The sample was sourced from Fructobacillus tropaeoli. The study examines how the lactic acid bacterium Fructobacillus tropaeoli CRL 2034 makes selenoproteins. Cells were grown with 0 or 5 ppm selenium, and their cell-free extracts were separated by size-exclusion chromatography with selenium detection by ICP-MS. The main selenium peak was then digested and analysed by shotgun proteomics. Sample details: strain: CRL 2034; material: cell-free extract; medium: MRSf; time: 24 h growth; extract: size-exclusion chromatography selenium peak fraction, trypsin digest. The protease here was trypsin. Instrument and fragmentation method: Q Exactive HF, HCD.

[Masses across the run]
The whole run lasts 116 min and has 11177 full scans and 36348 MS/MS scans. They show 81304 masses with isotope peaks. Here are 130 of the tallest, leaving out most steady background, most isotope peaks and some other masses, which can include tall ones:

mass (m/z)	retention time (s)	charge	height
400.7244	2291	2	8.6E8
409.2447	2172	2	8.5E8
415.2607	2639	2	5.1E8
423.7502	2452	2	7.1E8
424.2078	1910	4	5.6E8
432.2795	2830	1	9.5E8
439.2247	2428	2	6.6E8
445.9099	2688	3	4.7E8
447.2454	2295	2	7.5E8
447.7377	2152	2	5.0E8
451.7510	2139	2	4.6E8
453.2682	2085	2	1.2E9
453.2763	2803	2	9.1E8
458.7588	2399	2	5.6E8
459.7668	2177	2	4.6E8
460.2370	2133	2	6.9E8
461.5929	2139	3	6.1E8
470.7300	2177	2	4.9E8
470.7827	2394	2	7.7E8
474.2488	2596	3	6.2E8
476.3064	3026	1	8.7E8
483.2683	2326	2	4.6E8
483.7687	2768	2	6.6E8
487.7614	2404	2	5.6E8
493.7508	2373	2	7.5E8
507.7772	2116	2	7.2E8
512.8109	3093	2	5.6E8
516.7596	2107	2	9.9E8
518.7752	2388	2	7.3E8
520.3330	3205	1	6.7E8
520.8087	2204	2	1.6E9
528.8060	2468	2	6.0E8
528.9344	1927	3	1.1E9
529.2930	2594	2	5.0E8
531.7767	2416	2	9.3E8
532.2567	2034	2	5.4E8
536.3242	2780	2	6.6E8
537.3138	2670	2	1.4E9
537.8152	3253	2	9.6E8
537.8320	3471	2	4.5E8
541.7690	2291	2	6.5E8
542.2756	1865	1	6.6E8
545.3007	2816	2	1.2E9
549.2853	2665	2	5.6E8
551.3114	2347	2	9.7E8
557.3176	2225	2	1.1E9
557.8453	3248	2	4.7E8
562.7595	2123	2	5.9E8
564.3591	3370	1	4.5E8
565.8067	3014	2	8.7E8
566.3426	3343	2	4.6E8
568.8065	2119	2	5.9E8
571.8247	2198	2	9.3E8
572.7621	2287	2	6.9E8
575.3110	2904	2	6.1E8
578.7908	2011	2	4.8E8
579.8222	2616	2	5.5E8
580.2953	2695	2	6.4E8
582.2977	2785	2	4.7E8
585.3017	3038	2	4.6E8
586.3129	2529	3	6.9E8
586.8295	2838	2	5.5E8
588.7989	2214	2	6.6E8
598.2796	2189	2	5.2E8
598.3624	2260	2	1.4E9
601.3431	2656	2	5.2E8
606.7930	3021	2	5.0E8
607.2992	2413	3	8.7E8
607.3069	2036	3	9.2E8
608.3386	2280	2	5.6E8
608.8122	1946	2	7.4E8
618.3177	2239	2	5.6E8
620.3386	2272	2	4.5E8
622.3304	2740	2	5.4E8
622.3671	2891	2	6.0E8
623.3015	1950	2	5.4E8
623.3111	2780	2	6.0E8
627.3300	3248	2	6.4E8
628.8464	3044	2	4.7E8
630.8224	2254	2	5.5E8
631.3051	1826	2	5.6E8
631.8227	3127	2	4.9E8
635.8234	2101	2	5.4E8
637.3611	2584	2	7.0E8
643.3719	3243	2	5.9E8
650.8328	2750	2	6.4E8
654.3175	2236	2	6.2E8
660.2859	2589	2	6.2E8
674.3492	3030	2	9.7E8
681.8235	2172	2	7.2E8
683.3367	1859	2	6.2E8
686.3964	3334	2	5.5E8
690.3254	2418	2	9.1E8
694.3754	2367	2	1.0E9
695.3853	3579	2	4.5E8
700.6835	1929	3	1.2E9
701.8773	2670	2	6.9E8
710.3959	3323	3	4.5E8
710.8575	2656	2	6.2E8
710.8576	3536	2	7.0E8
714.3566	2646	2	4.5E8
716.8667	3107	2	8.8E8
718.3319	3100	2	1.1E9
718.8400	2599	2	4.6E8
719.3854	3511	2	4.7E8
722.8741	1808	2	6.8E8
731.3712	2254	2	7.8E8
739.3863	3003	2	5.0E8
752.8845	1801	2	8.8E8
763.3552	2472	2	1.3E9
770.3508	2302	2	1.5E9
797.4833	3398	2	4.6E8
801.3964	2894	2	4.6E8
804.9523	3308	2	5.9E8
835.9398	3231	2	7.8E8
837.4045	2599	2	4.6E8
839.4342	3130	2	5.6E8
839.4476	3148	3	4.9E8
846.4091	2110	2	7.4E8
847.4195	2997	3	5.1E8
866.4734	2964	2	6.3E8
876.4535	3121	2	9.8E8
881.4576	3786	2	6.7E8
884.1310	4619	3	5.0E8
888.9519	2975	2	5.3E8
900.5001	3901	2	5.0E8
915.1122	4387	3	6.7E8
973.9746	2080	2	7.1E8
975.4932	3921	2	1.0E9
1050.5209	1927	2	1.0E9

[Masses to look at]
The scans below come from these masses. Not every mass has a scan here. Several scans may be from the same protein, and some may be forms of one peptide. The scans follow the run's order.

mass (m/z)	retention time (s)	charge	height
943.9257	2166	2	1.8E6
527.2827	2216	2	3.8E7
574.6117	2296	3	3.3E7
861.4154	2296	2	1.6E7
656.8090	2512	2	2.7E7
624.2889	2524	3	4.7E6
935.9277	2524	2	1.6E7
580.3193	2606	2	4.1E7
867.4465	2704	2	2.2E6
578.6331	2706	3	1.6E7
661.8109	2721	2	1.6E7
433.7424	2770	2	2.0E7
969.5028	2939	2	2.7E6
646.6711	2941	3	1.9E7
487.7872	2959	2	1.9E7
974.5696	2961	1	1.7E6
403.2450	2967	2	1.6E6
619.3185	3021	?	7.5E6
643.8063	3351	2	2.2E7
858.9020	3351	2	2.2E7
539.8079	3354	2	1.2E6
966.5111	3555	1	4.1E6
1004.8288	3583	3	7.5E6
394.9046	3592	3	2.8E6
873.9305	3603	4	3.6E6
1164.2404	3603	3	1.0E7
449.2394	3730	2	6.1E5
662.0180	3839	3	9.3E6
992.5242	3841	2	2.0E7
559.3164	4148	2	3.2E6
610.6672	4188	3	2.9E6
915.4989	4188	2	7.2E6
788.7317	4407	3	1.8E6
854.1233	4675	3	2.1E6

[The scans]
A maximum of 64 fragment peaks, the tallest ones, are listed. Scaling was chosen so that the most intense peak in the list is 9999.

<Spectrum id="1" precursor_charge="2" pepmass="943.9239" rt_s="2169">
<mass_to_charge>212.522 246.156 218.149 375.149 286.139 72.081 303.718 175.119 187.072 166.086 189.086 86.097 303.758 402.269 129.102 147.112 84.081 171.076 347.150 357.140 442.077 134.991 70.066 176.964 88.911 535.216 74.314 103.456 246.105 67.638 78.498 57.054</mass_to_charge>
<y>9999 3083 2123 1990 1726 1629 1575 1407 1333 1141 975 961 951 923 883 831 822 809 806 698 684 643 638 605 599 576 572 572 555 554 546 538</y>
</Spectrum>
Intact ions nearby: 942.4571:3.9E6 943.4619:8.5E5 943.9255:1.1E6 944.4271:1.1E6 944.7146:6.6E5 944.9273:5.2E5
Best candidate: STGEVM(+15.99)GTADNYDQALAK (very likely, 90%)
Peak assignments:
Imm-V: 72.081
Imm-K-NH3: 84.081
Imm-L/I: 86.097
y1-H2O: 129.102
y1: 147.112
b2-H2O: 171.076
b2: 189.086
y2: 218.149
b3: 246.105
int. GEV: 286.139
b4-H2O: 357.140
b4: 375.149
y4: 402.269

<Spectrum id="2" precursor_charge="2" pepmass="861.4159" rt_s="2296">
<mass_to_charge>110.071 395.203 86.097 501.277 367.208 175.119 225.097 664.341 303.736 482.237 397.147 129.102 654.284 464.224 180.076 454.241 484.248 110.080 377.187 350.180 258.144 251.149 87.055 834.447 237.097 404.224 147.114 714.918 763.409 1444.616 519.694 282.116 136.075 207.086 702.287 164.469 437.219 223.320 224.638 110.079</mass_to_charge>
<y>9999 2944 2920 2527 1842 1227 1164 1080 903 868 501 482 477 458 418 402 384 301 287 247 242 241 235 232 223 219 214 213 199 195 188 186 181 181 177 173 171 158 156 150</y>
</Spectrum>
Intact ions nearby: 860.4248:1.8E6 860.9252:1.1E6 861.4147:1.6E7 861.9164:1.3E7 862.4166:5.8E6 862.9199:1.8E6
Best candidate: SGIHSGDSFAVYPTQR (near certain, 99%)
Peak assignments:
Imm-L/I: 86.097
Imm-H: 110.071
Imm-Y: 136.075
y1: 175.119
int. HS-H2O: 207.086
int. HS: 225.097
int. IH: 251.149
b3: 258.144
a4: 367.208
b4: 395.203
int. HSGD: 397.147
y3: 404.224
a5: 454.241
b5-H2O: 464.224
b5: 482.237
y4-NH3: 484.248
y4: 501.277
b7: 654.284
y5: 664.341
y6: 763.409
y7: 834.447

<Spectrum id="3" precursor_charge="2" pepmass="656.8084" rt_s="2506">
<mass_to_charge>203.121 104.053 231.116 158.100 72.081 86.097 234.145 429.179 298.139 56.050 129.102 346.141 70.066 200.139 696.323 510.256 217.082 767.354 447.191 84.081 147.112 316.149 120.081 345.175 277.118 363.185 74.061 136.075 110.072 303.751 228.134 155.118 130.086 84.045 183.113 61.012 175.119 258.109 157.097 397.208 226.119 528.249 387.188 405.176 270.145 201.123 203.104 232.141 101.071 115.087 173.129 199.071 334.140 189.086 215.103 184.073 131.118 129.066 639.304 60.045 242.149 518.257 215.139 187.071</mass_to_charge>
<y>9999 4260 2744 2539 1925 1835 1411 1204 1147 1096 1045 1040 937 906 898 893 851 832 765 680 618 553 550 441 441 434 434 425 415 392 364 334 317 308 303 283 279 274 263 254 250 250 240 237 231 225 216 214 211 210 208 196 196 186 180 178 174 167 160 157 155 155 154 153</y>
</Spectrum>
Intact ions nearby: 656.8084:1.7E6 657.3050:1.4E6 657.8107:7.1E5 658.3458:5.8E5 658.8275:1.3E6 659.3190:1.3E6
Best candidate: MVDTVAGEFESK (near certain, 99%)
Peak assignments:
Imm-S: 60.045
Imm-V: 72.081
Imm-T: 74.061
Imm-E-H2O: 84.045
Imm-K-NH3: 84.081
int. AG-CO: 101.071
Imm-M: 104.053
Imm-F: 120.081
int. AG: 129.066
y1-H2O: 129.102
y1-NH3: 130.086
y1: 147.112
int. TV-CO: 173.129
int. TV-H2O: 183.113
int. GE: 187.071
int. DT-CO: 189.086
int. DT-H2O: 199.071
int. TV: 201.123
a2: 203.121
int. VD: 215.103
int. DT: 217.082
int. VAG: 228.134
b2: 231.116
y2: 234.145
int. AGE: 258.109
int. EF: 277.118
int. VDT-H2O: 298.139
int. VDT: 316.149
int. GEF: 334.140
y3-H2O: 345.175
b3: 346.141
y3: 363.185
int. DTVA: 387.188
int. AGEF: 405.176
b4-H2O: 429.179
b4: 447.191
y4: 510.256
b5-H2O: 528.249
y5: 639.304
y6: 696.323
y7: 767.354

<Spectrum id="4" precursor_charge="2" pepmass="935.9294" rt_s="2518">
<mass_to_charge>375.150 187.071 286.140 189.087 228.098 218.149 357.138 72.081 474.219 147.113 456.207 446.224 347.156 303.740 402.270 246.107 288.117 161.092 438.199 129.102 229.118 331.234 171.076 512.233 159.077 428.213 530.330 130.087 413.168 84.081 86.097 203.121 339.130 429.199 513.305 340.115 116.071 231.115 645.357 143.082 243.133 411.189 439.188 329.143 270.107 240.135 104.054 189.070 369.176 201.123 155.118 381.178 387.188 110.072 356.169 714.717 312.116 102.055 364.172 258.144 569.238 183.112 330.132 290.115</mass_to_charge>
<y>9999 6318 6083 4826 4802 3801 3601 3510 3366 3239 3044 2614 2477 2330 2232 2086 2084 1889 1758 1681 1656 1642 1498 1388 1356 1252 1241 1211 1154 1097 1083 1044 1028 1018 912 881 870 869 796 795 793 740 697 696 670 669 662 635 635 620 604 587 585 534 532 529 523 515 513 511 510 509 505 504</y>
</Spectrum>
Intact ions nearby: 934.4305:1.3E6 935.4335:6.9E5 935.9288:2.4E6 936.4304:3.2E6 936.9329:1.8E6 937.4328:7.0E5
Compared with scan 1, the neutral mass is about 15.99 Da lighter. Shared peaks include scan 1's b2, b3, b4, y1, y2 and y4.
Best candidate: STGEVMGTADNYDQALAK (near certain, 99%)
Peak assignments:
Imm-V: 72.081
Imm-K-NH3: 84.081
Imm-L/I: 86.097
Imm-E: 102.055
Imm-M: 104.054
y1-H2O: 129.102
y1-NH3: 130.087
y1: 147.113
int. TG: 159.077
a2: 161.092
b2-H2O: 171.076
int. GE: 187.071
int. MG: 189.070
b2: 189.087
y2-NH3: 201.123
int. VM-CO: 203.121
y2: 218.149
b3-H2O: 228.098
int. EV: 229.118
int. VM: 231.115
b3: 246.107
int. TGE-H2O: 270.107
int. GEV: 286.140
int. TGE: 288.117
int. MGT: 290.115
y3: 331.234
a4: 347.156
b4-H2O: 357.138
b4: 375.150
int. TGEV: 387.188
y4: 402.270
int. DQAL: 428.213
a5: 446.224
b5-H2O: 456.207
b5: 474.219
y5-NH3: 513.305
y5: 530.330
y6: 645.357

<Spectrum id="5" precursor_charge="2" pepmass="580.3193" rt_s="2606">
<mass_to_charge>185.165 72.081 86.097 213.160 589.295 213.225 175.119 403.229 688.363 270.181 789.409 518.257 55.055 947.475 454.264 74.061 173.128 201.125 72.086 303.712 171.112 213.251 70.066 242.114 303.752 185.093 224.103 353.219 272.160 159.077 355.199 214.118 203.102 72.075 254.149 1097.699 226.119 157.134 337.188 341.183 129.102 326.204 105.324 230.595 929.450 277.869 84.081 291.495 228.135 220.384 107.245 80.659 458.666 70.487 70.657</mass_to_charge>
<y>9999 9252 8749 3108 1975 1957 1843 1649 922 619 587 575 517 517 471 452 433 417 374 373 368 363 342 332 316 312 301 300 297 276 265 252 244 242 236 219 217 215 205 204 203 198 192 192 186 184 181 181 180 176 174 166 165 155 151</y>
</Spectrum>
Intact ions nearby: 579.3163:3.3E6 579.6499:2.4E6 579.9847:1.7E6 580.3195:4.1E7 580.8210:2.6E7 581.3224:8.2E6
Best candidate: VLGTTVADLDR (near certain, 99%)
Peak assignments:
Imm-V: 72.081
Imm-T: 74.061
Imm-L/I: 86.097
int. GT: 159.077
int. LG: 171.112
int. TV-CO: 173.128
y1: 175.119
int. TT-H2O: 185.093
a2: 185.165
int. TV: 201.125
int. TT: 203.102
b2: 213.160
int. LGT-H2O: 254.149
b3: 270.181
int. LGT: 272.160
b4-H2O: 353.219
y3: 403.229
b5-H2O: 454.264
y4: 518.257
y5: 589.295
y6: 688.363
y7: 789.409
y9: 947.475

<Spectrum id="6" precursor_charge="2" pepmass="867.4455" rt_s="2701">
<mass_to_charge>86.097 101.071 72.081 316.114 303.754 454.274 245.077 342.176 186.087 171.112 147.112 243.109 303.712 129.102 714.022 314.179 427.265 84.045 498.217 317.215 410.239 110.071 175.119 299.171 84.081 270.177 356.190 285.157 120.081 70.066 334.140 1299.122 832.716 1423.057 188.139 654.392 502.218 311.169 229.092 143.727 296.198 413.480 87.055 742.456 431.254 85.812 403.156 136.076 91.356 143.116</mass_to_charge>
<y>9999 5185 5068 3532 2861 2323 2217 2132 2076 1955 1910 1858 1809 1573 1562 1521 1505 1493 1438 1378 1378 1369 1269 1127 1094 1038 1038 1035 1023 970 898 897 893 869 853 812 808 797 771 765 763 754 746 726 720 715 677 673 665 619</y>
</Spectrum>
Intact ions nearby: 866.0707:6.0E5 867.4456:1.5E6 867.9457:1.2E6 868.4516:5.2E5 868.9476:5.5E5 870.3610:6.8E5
Best candidate: IGQGVEFDYATVHAVK (very likely, 90%)
Peak assignments:
Imm-V: 72.081
Imm-E-H2O: 84.045
Imm-K-NH3: 84.081
Imm-L/I: 86.097
Imm-Q: 101.071
Imm-H: 110.071
Imm-F: 120.081
y1-H2O: 129.102
Imm-Y: 136.076
a2: 143.116
y1: 147.112
b2: 171.112
int. GQG: 243.109
int. QGV: 285.157
b3: 299.171
y3: 317.215
int. GQGV: 342.176
b4: 356.190
y4: 454.274
y6: 654.392

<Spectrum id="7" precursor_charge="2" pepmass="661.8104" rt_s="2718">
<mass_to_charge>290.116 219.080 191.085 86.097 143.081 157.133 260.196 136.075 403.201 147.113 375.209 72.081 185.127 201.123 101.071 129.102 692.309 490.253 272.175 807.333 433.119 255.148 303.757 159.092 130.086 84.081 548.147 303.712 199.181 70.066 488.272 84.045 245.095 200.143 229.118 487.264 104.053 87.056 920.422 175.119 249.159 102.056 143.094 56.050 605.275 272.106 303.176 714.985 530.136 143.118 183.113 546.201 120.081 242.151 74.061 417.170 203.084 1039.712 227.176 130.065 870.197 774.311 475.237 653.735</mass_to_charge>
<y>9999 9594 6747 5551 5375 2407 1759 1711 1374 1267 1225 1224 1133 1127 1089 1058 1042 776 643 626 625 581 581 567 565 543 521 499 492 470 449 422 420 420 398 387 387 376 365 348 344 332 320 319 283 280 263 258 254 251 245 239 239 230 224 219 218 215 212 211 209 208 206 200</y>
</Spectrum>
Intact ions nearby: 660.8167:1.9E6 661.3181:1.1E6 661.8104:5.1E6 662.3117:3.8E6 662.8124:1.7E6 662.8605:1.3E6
Best candidate: SMAIIDSDDDLK (near certain, 99%)
Peak assignments:
Imm-K-NH3: 84.081
Imm-L/I: 86.097
Imm-M: 104.053
y1-H2O: 129.102
y1-NH3: 130.086
y1: 147.113
int. AI-CO: 157.133
int. AI: 185.127
a2: 191.085
int. II-CO: 199.181
int. ID-CO: 201.123
int. MA: 203.084
b2: 219.080
int. II: 227.176
int. ID: 229.118
y2: 260.196
b3-H2O: 272.106
b3: 290.116
b4: 403.201
int. DSDD: 433.119
y4: 490.253
y5: 605.275
y6: 692.309
y7: 807.333
y8: 920.422

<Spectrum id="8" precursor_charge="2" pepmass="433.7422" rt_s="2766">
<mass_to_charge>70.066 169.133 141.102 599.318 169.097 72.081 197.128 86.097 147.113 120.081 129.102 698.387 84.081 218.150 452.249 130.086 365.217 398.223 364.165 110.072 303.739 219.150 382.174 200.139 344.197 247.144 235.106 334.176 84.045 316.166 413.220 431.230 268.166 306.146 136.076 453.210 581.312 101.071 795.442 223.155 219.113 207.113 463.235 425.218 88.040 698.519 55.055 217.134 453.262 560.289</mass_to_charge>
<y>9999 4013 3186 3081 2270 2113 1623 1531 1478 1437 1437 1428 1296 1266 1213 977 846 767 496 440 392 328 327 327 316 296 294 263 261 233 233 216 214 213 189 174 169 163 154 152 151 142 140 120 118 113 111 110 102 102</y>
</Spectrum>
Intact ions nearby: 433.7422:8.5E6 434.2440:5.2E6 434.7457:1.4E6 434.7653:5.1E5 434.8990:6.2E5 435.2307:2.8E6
Best candidate: APVFSFAK (near certain, 99%)
Peak assignments:
Imm-P: 70.066
Imm-V: 72.081
Imm-K-NH3: 84.081
Imm-F: 120.081
y1-H2O: 129.102
y1-NH3: 130.086
a2: 141.102
y1: 147.113
b2: 169.097
int. PV-CO: 169.133
int. PV: 197.128
y2-H2O: 200.139
int. FS-CO: 207.113
y2: 218.150
int. FA: 219.113
int. VF-CO: 219.150
int. FS: 235.106
int. VF: 247.144
b3: 268.166
int. SFA: 306.146
int. VFS-H2O: 316.166
int. VFS: 334.176
int. PVF: 344.197
int. FSF-H2O: 364.165
y3: 365.217
int. FSF: 382.174
y7^2: 398.223
int. PVFS: 431.230
y4: 452.249
int. FSFA: 453.210
y5-H2O: 581.312
y5: 599.318
y6: 698.387
y7: 795.442

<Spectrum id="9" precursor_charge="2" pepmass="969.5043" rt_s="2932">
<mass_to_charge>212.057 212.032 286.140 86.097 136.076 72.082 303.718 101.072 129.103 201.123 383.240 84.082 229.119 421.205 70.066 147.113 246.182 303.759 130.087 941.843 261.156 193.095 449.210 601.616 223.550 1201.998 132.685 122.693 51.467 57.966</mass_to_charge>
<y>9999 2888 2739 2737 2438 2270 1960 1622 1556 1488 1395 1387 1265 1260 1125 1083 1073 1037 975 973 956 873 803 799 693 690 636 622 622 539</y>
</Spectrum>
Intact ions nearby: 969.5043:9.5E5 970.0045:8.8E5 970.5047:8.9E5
Best candidate: DLGYQSGLVPEPAEVHVK (very likely, 90%)
Peak assignments:
Imm-P: 70.066
Imm-V: 72.082
Imm-K-NH3: 84.082
Imm-L/I: 86.097
Imm-Q: 101.072
y1-H2O: 129.103
y1-NH3: 130.087
Imm-Y: 136.076
y1: 147.113
a2: 201.123
b2: 229.119
y2: 246.182
b3: 286.140
y3: 383.240
b4: 449.210

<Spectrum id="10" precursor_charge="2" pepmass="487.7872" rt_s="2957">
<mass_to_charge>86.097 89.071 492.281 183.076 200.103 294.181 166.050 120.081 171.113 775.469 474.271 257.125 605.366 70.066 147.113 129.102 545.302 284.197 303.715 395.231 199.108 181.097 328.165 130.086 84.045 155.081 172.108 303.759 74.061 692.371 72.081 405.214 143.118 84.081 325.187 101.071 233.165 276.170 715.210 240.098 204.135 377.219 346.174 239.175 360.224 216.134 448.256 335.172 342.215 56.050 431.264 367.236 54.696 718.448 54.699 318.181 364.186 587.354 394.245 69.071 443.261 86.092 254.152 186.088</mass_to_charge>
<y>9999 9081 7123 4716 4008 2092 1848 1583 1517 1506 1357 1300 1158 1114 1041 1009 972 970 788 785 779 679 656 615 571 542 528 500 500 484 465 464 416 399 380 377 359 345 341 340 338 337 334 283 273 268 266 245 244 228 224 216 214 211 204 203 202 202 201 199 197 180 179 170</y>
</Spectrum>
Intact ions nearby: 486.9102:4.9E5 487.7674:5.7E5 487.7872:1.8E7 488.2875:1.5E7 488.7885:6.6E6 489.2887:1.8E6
Best candidate: AQGLLPTFK (near certain, 99%)
Peak assignments:
Imm-P: 70.066
Imm-T: 74.061
Imm-Q-NH3: 84.045
Imm-K-NH3: 84.081
Imm-L/I: 86.097
Imm-Q: 101.071
Imm-F: 120.081
y1-H2O: 129.102
y1-NH3: 130.086
int. GL-CO: 143.118
y1: 147.113
int. GL: 171.113
a2: 172.108
int. PT-H2O: 181.097
b2-NH3: 183.076
int. QG: 186.088
int. PT: 199.108
b2: 200.103
b3-NH3: 240.098
b3: 257.125
y2-H2O: 276.170
int. GLL: 284.197
y2: 294.181
int. PTF-H2O: 328.165
int. PTF: 346.174
y3-H2O: 377.219
y3: 395.231
y8-H2O^2: 443.261
y4-H2O: 474.271
y4: 492.281
y5-H2O: 587.354
y5: 605.366
y6: 718.448
y7: 775.469

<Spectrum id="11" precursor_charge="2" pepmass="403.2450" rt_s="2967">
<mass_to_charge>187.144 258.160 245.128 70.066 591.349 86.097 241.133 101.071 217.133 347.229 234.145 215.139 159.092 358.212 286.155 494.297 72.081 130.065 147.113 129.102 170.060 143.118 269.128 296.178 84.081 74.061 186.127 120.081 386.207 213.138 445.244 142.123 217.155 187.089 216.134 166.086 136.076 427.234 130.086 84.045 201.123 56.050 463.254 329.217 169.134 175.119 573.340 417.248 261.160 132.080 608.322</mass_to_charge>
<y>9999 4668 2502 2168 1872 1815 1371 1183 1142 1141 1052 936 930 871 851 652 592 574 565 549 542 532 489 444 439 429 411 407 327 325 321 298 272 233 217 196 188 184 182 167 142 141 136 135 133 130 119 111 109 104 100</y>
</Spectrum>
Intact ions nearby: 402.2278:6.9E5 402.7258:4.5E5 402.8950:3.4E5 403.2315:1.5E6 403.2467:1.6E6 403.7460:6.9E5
Best candidate: TLPFLSK (near certain, 99%)
Peak assignments:
Imm-P: 70.066
a1: 74.061
Imm-K-NH3: 84.081
Imm-L/I: 86.097
Imm-F: 120.081
y1-H2O: 129.102
y1-NH3: 130.086
y1: 147.113
a2: 187.144
int. LS: 201.123
b2: 215.139
y2-H2O: 216.134
int. PF-CO: 217.133
y2: 234.145
int. PF: 245.128
int. FL: 261.160
y5^2: 296.178
y3-H2O: 329.217
y3: 347.229
int. LPF: 358.212
int. PFLS: 445.244
y4: 494.297
y5-H2O: 573.340
y5: 591.349

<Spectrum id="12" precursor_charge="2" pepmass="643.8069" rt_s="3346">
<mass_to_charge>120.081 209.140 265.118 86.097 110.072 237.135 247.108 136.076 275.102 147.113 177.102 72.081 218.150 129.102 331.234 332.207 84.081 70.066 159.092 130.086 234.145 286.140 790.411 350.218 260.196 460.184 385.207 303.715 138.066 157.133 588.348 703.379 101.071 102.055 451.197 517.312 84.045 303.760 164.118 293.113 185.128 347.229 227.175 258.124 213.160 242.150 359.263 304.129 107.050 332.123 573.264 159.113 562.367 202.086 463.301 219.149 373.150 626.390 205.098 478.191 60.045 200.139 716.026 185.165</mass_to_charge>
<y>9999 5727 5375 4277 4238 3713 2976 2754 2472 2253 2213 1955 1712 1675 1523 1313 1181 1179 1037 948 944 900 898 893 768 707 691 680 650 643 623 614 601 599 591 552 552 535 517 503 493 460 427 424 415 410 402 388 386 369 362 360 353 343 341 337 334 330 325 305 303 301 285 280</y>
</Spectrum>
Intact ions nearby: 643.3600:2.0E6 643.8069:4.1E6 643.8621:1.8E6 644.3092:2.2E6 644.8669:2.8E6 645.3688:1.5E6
Best candidate: EYGFSDAWLAK (near certain, 99%)
Peak assignments:
Imm-S: 60.045
Imm-E-H2O: 84.045
Imm-K-NH3: 84.081
Imm-L/I: 86.097
a1: 102.055
Imm-F: 120.081
y1-H2O: 129.102
y1-NH3: 130.086
Imm-Y: 136.076
y1: 147.113
int. LA-CO: 157.133
Imm-W: 159.092
int. GF-CO: 177.102
int. LA: 185.128
y2-H2O: 200.139
int. GF: 205.098
y2: 218.150
int. AW: 258.124
a2: 265.118
b2-H2O: 275.102
b2: 293.113
y3: 331.234
b3-H2O: 332.123
int. DAW: 373.150
int. SDAW: 460.184
y4: 517.312
y5: 588.348
y6: 703.379
y7: 790.411

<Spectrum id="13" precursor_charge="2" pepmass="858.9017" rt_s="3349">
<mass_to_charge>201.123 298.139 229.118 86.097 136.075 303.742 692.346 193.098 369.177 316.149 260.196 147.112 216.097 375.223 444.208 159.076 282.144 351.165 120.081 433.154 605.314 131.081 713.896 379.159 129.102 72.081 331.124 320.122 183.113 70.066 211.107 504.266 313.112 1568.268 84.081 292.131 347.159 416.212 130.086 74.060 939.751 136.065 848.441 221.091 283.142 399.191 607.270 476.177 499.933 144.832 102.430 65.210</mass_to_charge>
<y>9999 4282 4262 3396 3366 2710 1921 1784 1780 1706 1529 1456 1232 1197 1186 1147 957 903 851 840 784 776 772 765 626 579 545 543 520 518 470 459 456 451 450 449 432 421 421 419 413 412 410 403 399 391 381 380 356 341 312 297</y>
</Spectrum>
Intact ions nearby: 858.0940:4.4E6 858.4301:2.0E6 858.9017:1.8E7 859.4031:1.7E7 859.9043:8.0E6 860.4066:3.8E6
Best candidate: DLSAGYFDGVSTEDLK (near certain, 99%)
Peak assignments:
Imm-V: 72.081
Imm-T: 74.060
Imm-K-NH3: 84.081
Imm-L/I: 86.097
Imm-F: 120.081
y1-H2O: 129.102
y1-NH3: 130.086
int. SA-CO: 131.081
Imm-Y: 136.075
y1: 147.112
int. SA: 159.076
int. GY-CO: 193.098
a2: 201.123
b2-H2O: 211.107
int. SAG: 216.097
int. GY: 221.091
b2: 229.118
y2: 260.196
int. AGY: 292.131
b3-H2O: 298.139
b3: 316.149
int. FDG: 320.122
b4-H2O: 369.177
y3: 375.223
int. SAGY: 379.159
y8-NH3^2: 416.212
int. STED: 433.154
b5: 444.208
y4: 504.266
y5: 605.314
b6: 607.270
y6: 692.346
y8: 848.441

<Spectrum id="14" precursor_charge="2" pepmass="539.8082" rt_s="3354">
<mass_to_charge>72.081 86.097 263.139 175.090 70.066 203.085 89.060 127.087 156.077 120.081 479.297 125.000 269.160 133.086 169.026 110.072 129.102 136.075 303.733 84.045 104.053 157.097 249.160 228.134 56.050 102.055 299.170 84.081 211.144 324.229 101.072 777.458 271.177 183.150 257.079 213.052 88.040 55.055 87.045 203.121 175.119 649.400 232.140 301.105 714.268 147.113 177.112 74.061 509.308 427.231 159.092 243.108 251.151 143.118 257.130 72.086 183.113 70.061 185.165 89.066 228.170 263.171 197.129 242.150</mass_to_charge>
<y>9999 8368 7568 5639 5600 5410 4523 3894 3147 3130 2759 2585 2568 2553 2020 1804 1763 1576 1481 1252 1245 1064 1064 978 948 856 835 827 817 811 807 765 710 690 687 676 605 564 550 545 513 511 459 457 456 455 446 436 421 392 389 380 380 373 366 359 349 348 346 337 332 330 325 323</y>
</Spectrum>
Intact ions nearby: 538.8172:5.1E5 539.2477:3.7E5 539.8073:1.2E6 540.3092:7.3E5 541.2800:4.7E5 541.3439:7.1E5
Best candidate: AMVGAGLPILH (near certain, 98%)
Peak assignments:
Imm-P: 70.066
Imm-V: 72.081
Imm-L/I: 86.097
Imm-M: 104.053
Imm-H: 110.072
int. VG-CO: 129.102
y1: 156.077
int. VG: 157.097
a2: 175.090
int. LP-CO: 183.150
b2: 203.085
int. LP: 211.144
int. VGA: 228.134
int. AGL: 242.150
y2-H2O: 251.151
y2: 269.160
int. GAGL: 299.170
int. LPI: 324.229
y4: 479.297
y6: 649.400
y8: 777.458

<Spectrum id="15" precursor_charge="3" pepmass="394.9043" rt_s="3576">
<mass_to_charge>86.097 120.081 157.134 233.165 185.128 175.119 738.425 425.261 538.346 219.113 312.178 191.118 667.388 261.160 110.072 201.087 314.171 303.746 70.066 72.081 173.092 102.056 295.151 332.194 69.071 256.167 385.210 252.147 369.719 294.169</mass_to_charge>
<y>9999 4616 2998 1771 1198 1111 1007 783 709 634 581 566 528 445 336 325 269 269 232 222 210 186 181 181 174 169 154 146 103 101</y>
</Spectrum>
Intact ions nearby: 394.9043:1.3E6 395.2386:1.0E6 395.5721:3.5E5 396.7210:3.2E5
Best candidate: LFAIAELIHR (near certain, 99%)
Peak assignments:
Imm-L/I: 86.097
Imm-E: 102.056
Imm-H: 110.072
Imm-F: 120.081
int. AI-CO: 157.134
int. AE-CO: 173.092
y1: 175.119
int. AI: 185.128
int. FA-CO: 191.118
int. AE: 201.087
int. FA: 219.113
a2: 233.165
int. AIA: 256.167
b2: 261.160
y2-H2O: 294.169
y2-NH3: 295.151
y2: 312.178
int. IAE: 314.171
b3: 332.194
y6^2: 369.719
int. AIAE: 385.210
y3: 425.261
y4: 538.346
y5: 667.388
y6: 738.425

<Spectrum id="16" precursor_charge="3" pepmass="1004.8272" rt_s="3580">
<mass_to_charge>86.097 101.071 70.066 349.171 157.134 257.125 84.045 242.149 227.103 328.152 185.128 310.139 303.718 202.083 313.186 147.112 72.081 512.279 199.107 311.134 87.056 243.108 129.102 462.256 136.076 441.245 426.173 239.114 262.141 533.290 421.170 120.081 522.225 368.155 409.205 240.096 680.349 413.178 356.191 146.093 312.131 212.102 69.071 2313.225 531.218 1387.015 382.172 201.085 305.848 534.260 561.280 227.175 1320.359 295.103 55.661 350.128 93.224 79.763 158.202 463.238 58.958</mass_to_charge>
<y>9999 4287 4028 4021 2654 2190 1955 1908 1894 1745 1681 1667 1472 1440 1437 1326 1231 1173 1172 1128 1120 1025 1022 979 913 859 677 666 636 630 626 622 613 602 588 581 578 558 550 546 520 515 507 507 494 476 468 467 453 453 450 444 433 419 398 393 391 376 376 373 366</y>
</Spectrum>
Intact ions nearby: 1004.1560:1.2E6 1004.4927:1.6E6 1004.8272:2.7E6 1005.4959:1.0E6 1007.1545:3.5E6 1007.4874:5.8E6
Best candidate: AIQQAGYEAIIQNSNPETVSTDFAISDK isolated at M+2 (likely, 80%)
Peak assignments:
Imm-P: 70.066
Imm-V: 72.081
Imm-E-H2O: 84.045
Imm-L/I: 86.097
Imm-N: 87.056
Imm-Q: 101.071
Imm-F: 120.081
y1-H2O: 129.102
Imm-Y: 136.076
y1: 147.112
a2: 157.134
b2: 185.128
int. PE-CO: 199.107
int. EA: 201.085
int. NS: 202.083
int. NP: 212.102
int. PE: 227.103
int. II: 227.175
int. IQ: 242.149
int. QN: 243.108
int. QQ: 257.125
y2: 262.141
int. PET-H2O: 310.139
b3: 313.186
int. PET: 328.152
y3: 349.171
int. IQN: 356.191
int. NSNP: 413.178
int. AGYE: 421.170
b4: 441.245
y4: 462.256
b5: 512.279
y5: 533.290

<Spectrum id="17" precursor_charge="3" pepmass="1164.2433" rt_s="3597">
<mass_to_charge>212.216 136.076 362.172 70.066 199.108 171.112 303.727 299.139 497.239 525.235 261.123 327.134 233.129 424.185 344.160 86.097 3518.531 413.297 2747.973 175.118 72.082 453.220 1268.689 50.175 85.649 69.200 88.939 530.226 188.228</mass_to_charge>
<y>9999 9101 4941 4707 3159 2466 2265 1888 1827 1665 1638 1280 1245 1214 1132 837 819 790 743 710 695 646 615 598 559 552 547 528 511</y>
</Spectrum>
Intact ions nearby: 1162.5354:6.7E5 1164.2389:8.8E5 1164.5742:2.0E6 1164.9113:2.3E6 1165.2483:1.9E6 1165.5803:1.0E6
Best candidate: TPYYYGTYEDENESIVTDRPSVLVLGSGPIR (toss-up, 60%)
Peak assignments:
Imm-P: 70.066
Imm-V: 72.082
Imm-L/I: 86.097
Imm-Y: 136.076
a2: 171.112
y1: 175.118
b2: 199.108
int. PY-CO: 233.129
int. PY: 261.123
int. YY-CO: 299.139
int. YY: 327.134
b3-H2O: 344.160
b3: 362.172
int. PYY: 424.185
a4: 497.239
b4: 525.235

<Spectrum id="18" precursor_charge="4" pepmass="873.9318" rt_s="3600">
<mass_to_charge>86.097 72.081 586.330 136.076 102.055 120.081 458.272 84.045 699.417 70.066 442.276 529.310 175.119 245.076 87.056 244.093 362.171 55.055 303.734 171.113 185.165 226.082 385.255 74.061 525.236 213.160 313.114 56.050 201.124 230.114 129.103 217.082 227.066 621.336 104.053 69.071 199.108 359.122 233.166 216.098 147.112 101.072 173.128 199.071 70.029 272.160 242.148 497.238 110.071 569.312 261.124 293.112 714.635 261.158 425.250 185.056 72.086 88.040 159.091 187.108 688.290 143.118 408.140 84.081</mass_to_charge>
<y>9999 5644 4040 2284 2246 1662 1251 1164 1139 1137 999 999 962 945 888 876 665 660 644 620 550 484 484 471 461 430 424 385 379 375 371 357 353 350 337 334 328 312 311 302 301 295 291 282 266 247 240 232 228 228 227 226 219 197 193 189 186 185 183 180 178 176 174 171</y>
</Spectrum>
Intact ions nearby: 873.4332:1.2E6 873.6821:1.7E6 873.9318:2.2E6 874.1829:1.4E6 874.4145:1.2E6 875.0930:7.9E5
Best candidate: TPYYYGTYEDENESIVTDRPSVLVLGSGPIR isolated at M+2 (very likely, 85%)
Peak assignments:
Imm-P: 70.066
Imm-V: 72.081
a1: 74.061
Imm-E-H2O: 84.045
Imm-L/I: 86.097
Imm-N: 87.056
Imm-D: 88.040
Imm-E: 102.055
Imm-Y: 136.076
a2: 171.113
int. SI-CO: 173.128
y1: 175.119
int. IV-CO: 185.165
int. SV: 187.108
int. ES-H2O: 199.071
b2: 199.108
int. SI: 201.124
int. IV: 213.160
int. EN-CO: 216.098
int. ES: 217.082
int. EN-H2O: 226.082
int. ED-H2O: 227.066
int. EN: 244.093
int. ED: 245.076
int. PY: 261.124
int. YE: 293.112
int. DEN: 359.122
b3: 362.171
y3: 385.255
int. YED: 408.140
y4-NH3: 425.250
y4: 442.276
a4: 497.238
b4: 525.236
y5: 529.310
y6: 586.330
b5: 688.290
y7: 699.417

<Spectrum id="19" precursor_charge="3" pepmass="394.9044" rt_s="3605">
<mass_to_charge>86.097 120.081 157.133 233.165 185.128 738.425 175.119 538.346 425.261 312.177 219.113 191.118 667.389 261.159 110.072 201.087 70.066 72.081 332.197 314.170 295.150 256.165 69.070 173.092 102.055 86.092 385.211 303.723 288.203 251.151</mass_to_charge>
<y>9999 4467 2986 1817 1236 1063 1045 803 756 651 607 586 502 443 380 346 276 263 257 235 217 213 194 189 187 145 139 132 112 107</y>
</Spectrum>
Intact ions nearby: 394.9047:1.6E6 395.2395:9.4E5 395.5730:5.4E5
Same precursor as scan 15 and at about the same time. Recurring here: scan 15's b2, b3, y1, y2, y3, y4, y5 and y6.
Best candidate: LFAIAELIHR (near certain, 99%)
Peak assignments:
Imm-L/I: 86.097
Imm-E: 102.055
Imm-H: 110.072
Imm-F: 120.081
int. AI-CO: 157.133
int. AE-CO: 173.092
y1: 175.119
int. AI: 185.128
int. FA-CO: 191.118
int. AE: 201.087
int. FA: 219.113
a2: 233.165
int. IH: 251.151
int. AIA: 256.165
b2: 261.159
y2-NH3: 295.150
y2: 312.177
int. IAE: 314.170
b3: 332.197
y3: 425.261
y4: 538.346
y5: 667.389
y6: 738.425

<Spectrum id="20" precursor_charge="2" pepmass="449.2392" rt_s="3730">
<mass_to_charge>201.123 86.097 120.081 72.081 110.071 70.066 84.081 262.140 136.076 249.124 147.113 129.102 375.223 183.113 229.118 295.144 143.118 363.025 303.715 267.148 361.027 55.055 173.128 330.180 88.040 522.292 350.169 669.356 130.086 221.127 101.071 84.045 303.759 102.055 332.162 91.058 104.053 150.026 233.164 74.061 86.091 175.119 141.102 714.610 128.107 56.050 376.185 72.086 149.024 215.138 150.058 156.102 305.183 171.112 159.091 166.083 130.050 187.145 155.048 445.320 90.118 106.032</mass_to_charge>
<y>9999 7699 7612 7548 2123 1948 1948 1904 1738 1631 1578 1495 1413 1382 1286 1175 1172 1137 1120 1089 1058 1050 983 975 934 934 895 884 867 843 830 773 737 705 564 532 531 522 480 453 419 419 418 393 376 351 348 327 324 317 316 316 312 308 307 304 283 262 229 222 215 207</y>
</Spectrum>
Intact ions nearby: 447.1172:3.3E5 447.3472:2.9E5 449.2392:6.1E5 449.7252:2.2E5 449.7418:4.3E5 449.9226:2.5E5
Best candidate: DLFFLDK (likely, 75%)
Peak assignments:
Imm-K-NH3: 84.081
Imm-L/I: 86.097
a1: 88.040
Imm-F: 120.081
y1-H2O: 129.102
y1-NH3: 130.086
y1: 147.113
a2: 201.123
b2: 229.118
y2: 262.140
int. FF-CO: 267.148
int. FF: 295.144
y3: 375.223
b3: 376.185
y4: 522.292
y5: 669.356

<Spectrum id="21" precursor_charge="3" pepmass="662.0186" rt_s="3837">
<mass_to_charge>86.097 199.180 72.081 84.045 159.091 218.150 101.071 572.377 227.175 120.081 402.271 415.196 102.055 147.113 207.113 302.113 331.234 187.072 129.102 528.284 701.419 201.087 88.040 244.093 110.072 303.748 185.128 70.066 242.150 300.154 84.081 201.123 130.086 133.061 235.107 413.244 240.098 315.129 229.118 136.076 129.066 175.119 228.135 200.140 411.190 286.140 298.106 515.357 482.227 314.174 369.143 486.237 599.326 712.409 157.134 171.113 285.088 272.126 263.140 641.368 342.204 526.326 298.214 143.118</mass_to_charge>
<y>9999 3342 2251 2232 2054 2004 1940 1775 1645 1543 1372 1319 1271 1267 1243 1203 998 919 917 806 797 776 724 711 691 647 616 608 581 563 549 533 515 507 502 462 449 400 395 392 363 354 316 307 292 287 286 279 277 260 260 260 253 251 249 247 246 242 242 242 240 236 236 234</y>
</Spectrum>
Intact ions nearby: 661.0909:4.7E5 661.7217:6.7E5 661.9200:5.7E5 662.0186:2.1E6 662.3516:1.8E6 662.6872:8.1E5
Best candidate: ILWDLAEADQQEGLALAK (near certain, 99%)
Peak assignments:
Imm-E-H2O: 84.045
Imm-K-NH3: 84.081
Imm-L/I: 86.097
Imm-D: 88.040
Imm-Q: 101.071
Imm-E: 102.055
y1-H2O: 129.102
y1-NH3: 130.086
int. GL-CO: 143.118
y1: 147.113
int. LA-CO: 157.134
Imm-W: 159.091
int. GL: 171.113
int. LA: 185.128
int. AD: 187.072
a2: 199.180
y2-H2O: 200.140
int. AE: 201.087
y2-NH3: 201.123
y2: 218.150
b2: 227.175
int. DL: 229.118
int. GLA: 242.150
int. DQ: 244.093
int. AEA: 272.126
int. LAL: 298.214
int. DLA: 300.154
int. WD: 302.113
int. ADQ: 315.129
y3: 331.234
y4: 402.271
int. LWD: 415.196
int. WDLA: 486.237
y5: 515.357
b4: 528.284
y6: 572.377
b5: 641.368
y7: 701.419
b6: 712.409

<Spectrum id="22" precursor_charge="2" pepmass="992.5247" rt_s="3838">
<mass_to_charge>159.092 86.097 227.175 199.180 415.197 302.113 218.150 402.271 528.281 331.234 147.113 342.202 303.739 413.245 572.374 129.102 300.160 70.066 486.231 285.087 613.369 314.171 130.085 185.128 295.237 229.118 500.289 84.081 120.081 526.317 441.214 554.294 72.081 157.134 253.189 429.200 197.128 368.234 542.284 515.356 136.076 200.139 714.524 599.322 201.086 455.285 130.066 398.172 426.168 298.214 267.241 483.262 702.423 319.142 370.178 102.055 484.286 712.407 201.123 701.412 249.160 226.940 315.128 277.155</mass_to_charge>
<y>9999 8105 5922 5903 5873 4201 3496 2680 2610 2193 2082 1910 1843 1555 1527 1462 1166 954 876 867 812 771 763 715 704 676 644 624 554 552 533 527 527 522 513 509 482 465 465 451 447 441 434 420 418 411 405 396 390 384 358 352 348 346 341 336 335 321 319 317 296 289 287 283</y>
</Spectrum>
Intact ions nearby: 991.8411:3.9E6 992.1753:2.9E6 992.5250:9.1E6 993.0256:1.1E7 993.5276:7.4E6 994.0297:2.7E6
Same neutral mass as scan 21, in a different charge state and at about the same time. Shared peaks include scan 21's b6, y1, y2, y3, y4, y5, y6 and y7.
Best candidate: ILWDLAEADQQEGLALAK (near certain, 98%)
Peak assignments:
Imm-K-NH3: 84.081
Imm-L/I: 86.097
Imm-E: 102.055
y1-H2O: 129.102
y1-NH3: 130.085
y1: 147.113
int. LA-CO: 157.134
Imm-W: 159.092
int. LA: 185.128
a2: 199.180
y2-H2O: 200.139
int. AE: 201.086
y2-NH3: 201.123
y2: 218.150
b2: 227.175
int. DL: 229.118
int. LAL: 298.214
int. WD: 302.113
int. LAE: 314.171
int. ADQ: 315.128
y3: 331.234
y4: 402.271
int. LWD: 415.197
int. DLAE: 429.200
int. WDLA: 486.231
a4: 500.289
y5: 515.356
b4: 528.281
y6: 572.374
y7: 701.412
b6: 712.407

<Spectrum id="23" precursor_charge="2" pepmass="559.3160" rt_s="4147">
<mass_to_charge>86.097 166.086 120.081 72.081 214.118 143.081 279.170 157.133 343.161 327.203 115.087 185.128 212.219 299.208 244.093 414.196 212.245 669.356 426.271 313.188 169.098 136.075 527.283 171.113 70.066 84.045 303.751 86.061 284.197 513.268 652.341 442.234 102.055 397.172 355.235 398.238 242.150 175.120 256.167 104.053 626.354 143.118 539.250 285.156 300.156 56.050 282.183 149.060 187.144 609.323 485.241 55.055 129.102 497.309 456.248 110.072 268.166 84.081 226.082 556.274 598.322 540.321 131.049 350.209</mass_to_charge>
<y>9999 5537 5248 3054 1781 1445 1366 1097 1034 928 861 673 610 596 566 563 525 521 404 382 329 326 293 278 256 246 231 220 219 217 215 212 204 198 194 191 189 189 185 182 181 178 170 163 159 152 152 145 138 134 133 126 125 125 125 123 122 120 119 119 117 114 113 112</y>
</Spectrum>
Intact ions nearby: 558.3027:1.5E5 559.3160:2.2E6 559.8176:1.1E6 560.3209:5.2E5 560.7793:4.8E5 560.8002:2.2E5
Best candidate: AAAIVNEVALF (near certain, 99%)
Peak assignments:
Imm-V: 72.081
Imm-E-H2O: 84.045
Imm-L/I: 86.097
Imm-E: 102.055
a2: 115.087
Imm-F: 120.081
b2: 143.081
int. VA-CO: 143.118
int. AI-CO: 157.133
y1: 166.086
int. VA: 171.113
int. AI: 185.128
b3: 214.118
int. NE-H2O: 226.082
int. NE: 244.093
int. AAI: 256.167
y2: 279.170
int. AIV: 284.197
a4: 299.208
int. EVA: 300.156
b4: 327.203
int. VNE: 343.161
y3: 350.209
int. AAIV: 355.235
int. AIVN: 398.238
int. NEVA: 414.196
b5: 426.271
int. IVNE: 456.248
b7: 669.356

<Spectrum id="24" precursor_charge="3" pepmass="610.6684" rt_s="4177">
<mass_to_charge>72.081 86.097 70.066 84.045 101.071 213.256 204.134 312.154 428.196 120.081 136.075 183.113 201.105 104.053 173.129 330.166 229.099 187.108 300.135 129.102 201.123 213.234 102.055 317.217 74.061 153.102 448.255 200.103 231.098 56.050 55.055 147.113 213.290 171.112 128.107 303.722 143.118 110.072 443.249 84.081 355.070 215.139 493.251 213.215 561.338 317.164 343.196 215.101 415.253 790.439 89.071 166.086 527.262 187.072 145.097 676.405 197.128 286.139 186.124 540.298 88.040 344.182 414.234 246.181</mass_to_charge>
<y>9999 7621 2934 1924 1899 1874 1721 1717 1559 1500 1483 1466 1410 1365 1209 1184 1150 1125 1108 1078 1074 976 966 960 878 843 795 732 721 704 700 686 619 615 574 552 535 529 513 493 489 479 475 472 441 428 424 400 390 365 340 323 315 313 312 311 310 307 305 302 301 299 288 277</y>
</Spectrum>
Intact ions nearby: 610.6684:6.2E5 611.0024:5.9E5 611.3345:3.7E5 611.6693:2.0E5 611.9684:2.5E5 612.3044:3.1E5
Best candidate: VTEIPMAQVATQIMLGK (near certain, 99%)
Peak assignments:
Imm-P: 70.066
Imm-V: 72.081
y1^2: 74.061
Imm-E-H2O: 84.045
Imm-K-NH3: 84.081
Imm-L/I: 86.097
Imm-Q: 101.071
Imm-E: 102.055
Imm-M: 104.053
y1-H2O: 129.102
int. VA-CO: 143.118
y1: 147.113
int. VA: 171.112
a2: 173.129
b2-H2O: 183.113
y2-H2O: 186.124
y2-NH3: 187.108
int. AQ: 200.103
int. PM-CO: 201.105
b2: 201.123
y2: 204.134
int. PM: 229.099
int. TE: 231.098
int. PMA: 300.135
b3-H2O: 312.154
y3: 317.217
b3: 330.166
int. TQI: 343.196
int. TEI: 344.182
int. ATQI: 414.234
a4: 415.253
int. PMAQ: 428.196
b4: 443.249
y4: 448.255
int. PMAQV: 527.262
b5: 540.298
y5: 561.338
y7: 790.439

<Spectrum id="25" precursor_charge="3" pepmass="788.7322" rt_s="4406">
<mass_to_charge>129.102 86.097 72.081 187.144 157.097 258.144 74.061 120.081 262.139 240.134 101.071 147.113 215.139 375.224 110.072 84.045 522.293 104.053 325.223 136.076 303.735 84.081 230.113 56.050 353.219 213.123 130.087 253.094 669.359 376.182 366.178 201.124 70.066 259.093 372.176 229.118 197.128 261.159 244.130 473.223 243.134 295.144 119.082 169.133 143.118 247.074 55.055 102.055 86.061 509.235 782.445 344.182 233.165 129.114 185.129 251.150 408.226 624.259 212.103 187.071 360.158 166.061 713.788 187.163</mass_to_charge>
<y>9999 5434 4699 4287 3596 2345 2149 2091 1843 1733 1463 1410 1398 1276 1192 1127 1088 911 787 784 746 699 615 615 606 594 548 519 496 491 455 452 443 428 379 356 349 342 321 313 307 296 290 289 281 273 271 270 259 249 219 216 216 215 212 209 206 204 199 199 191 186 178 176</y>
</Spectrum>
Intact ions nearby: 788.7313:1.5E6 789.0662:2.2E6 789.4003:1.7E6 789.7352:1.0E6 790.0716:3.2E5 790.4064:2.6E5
Best candidate: GVTIEEIHDITQMDLFFLDK (very likely, 90%)
Peak assignments:
Imm-V: 72.081
y1^2: 74.061
Imm-E-H2O: 84.045
Imm-K-NH3: 84.081
Imm-L/I: 86.097
Imm-Q: 101.071
Imm-E: 102.055
Imm-M: 104.053
Imm-H: 110.072
Imm-F: 120.081
a2: 129.102
y1-NH3: 130.087
y1: 147.113
b2: 157.097
int. TI-CO: 187.144
int. TI-H2O: 197.128
int. VT: 201.124
int. TQ-H2O: 212.103
int. TI: 215.139
int. DI: 229.118
int. TQ: 230.113
int. LF-CO: 233.165
b3-H2O: 240.134
int. IE: 243.134
y2-H2O: 244.130
int. MD: 247.074
int. IH: 251.150
int. HD: 253.094
b3: 258.144
int. EE: 259.093
int. LF: 261.159
y2: 262.139
int. FF: 295.144
int. TIE: 344.182
b4-H2O: 353.219
int. MDL: 360.158
int. IHD: 366.178
int. IEE: 372.176
y3: 375.224
int. LFF: 408.226
int. TIEE: 473.223
int. EEIH: 509.235
y4: 522.293
y5: 669.359
y6: 782.445

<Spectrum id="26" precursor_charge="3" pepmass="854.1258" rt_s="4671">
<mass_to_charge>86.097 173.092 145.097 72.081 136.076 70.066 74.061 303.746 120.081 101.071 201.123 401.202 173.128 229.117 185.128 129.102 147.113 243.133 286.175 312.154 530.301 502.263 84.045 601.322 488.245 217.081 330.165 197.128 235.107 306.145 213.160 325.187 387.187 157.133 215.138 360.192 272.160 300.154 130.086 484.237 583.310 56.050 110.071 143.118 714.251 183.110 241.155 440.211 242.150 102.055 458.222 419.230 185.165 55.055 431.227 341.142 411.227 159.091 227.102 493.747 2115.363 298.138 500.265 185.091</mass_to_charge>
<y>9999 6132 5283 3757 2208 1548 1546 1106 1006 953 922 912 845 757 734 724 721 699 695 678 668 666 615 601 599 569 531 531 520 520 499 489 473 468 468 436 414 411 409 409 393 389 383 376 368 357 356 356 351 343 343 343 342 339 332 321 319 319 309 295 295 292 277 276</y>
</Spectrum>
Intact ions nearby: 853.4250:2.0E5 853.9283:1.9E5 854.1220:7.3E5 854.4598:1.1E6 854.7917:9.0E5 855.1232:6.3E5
Best candidate: TALDTVAAYLTVLELPEETHFVK (likely, 70%)
Peak assignments:
Imm-P: 70.066
Imm-V: 72.081
y1^2: 74.061
Imm-E-H2O: 84.045
Imm-L/I: 86.097
Imm-E: 102.055
Imm-H: 110.071
Imm-F: 120.081
y1-H2O: 129.102
y1-NH3: 130.086
Imm-Y: 136.076
a2: 145.097
y1: 147.113
int. AL-CO: 157.133
b2: 173.092
int. TV-CO: 173.128
int. AL: 185.128
int. VL-CO: 185.165
y3^2: 197.128
int. TV: 201.123
int. VL: 213.160
int. LT: 215.138
int. DT: 217.081
int. PE: 227.102
int. LD: 229.117
int. AY: 235.107
int. VAA: 242.150
int. LE: 243.133
int. TVA: 272.160
b3: 286.175
int. ALD: 300.154
int. AAY: 306.145
int. LDT-H2O: 312.154
int. LDT: 330.165
int. DTVA: 387.187
b4: 401.202
int. AAYL: 419.230
b5-H2O: 484.237
y8^2: 493.747
y4: 530.301
b6-H2O: 583.310
b6: 601.322

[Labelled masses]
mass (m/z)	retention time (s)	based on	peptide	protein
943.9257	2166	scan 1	STGEVM(+15.99)GTADNYDQALAK	carB
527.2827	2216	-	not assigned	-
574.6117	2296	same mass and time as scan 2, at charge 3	SGIHSGDSFAVYPTQR	carB
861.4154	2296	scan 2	SGIHSGDSFAVYPTQR	carB
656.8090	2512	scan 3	MVDTVAGEFESK	carB
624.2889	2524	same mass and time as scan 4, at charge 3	STGEVMGTADNYDQALAK	carB
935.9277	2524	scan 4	STGEVMGTADNYDQALAK	carB
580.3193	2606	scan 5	VLGTTVADLDR	carB
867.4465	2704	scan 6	IGQGVEFDYATVHAVK	carB
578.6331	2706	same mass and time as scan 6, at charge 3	IGQGVEFDYATVHAVK	carB
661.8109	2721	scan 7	SMAIIDSDDDLK	carB
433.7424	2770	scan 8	APVFSFAK	carB
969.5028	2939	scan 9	DLGYQSGLVPEPAEVHVK	carB
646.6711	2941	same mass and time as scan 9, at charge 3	DLGYQSGLVPEPAEVHVK	carB
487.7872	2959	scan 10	AQGLLPTFK	carB
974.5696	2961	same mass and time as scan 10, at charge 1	AQGLLPTFK	carB
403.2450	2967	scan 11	TLPFLSK	carB
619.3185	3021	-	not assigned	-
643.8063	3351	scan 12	EYGFSDAWLAK	carB
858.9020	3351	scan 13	DLSAGYFDGVSTEDLK	carB
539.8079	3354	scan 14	AMVGAGLPILH	carB
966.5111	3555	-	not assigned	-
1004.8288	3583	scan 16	AIQQAGYEAIIQNSNPETVSTDFAISDK isolated at M+2 (uncertain)	carB, if the peptide is right
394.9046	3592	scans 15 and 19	LFAIAELIHR	carB
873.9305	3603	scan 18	TPYYYGTYEDENESIVTDRPSVLVLGSGPIR isolated at M+2	carB
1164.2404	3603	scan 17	TPYYYGTYEDENESIVTDRPSVLVLGSGPIR (uncertain)	carB, if the peptide is right
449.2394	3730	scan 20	DLFFLDK (uncertain)	carB, if the peptide is right
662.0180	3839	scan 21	ILWDLAEADQQEGLALAK	carB
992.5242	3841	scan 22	ILWDLAEADQQEGLALAK	carB
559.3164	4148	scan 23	AAAIVNEVALF	carB
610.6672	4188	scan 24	VTEIPMAQVATQIMLGK	carB
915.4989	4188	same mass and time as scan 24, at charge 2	VTEIPMAQVATQIMLGK	carB
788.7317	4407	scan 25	GVTIEEIHDITQMDLFFLDK	carB
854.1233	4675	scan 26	TALDTVAAYLTVLELPEETHFVK (uncertain)	carB, if the peptide is right

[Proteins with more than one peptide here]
- Scans 1, 2, 3, 4, 5, 6, 7, 8, 9, 10, 11, 12, 13, 14, 15, 18, 19, 21, 22, 23, 24 and 25: 19 peptides of Carbamoyl phosphate synthase large chain (carB, A0ABM9MYW1). These scans cover residues 406-421, 432-461, 487-497, 512-579, 653-663, 716-727, 776-791, 840-863, 867-892, 906-934, 938-955 and 1019-1029 of its 1056 residues. Scans 16, 17, 20 and 26 may belong here too.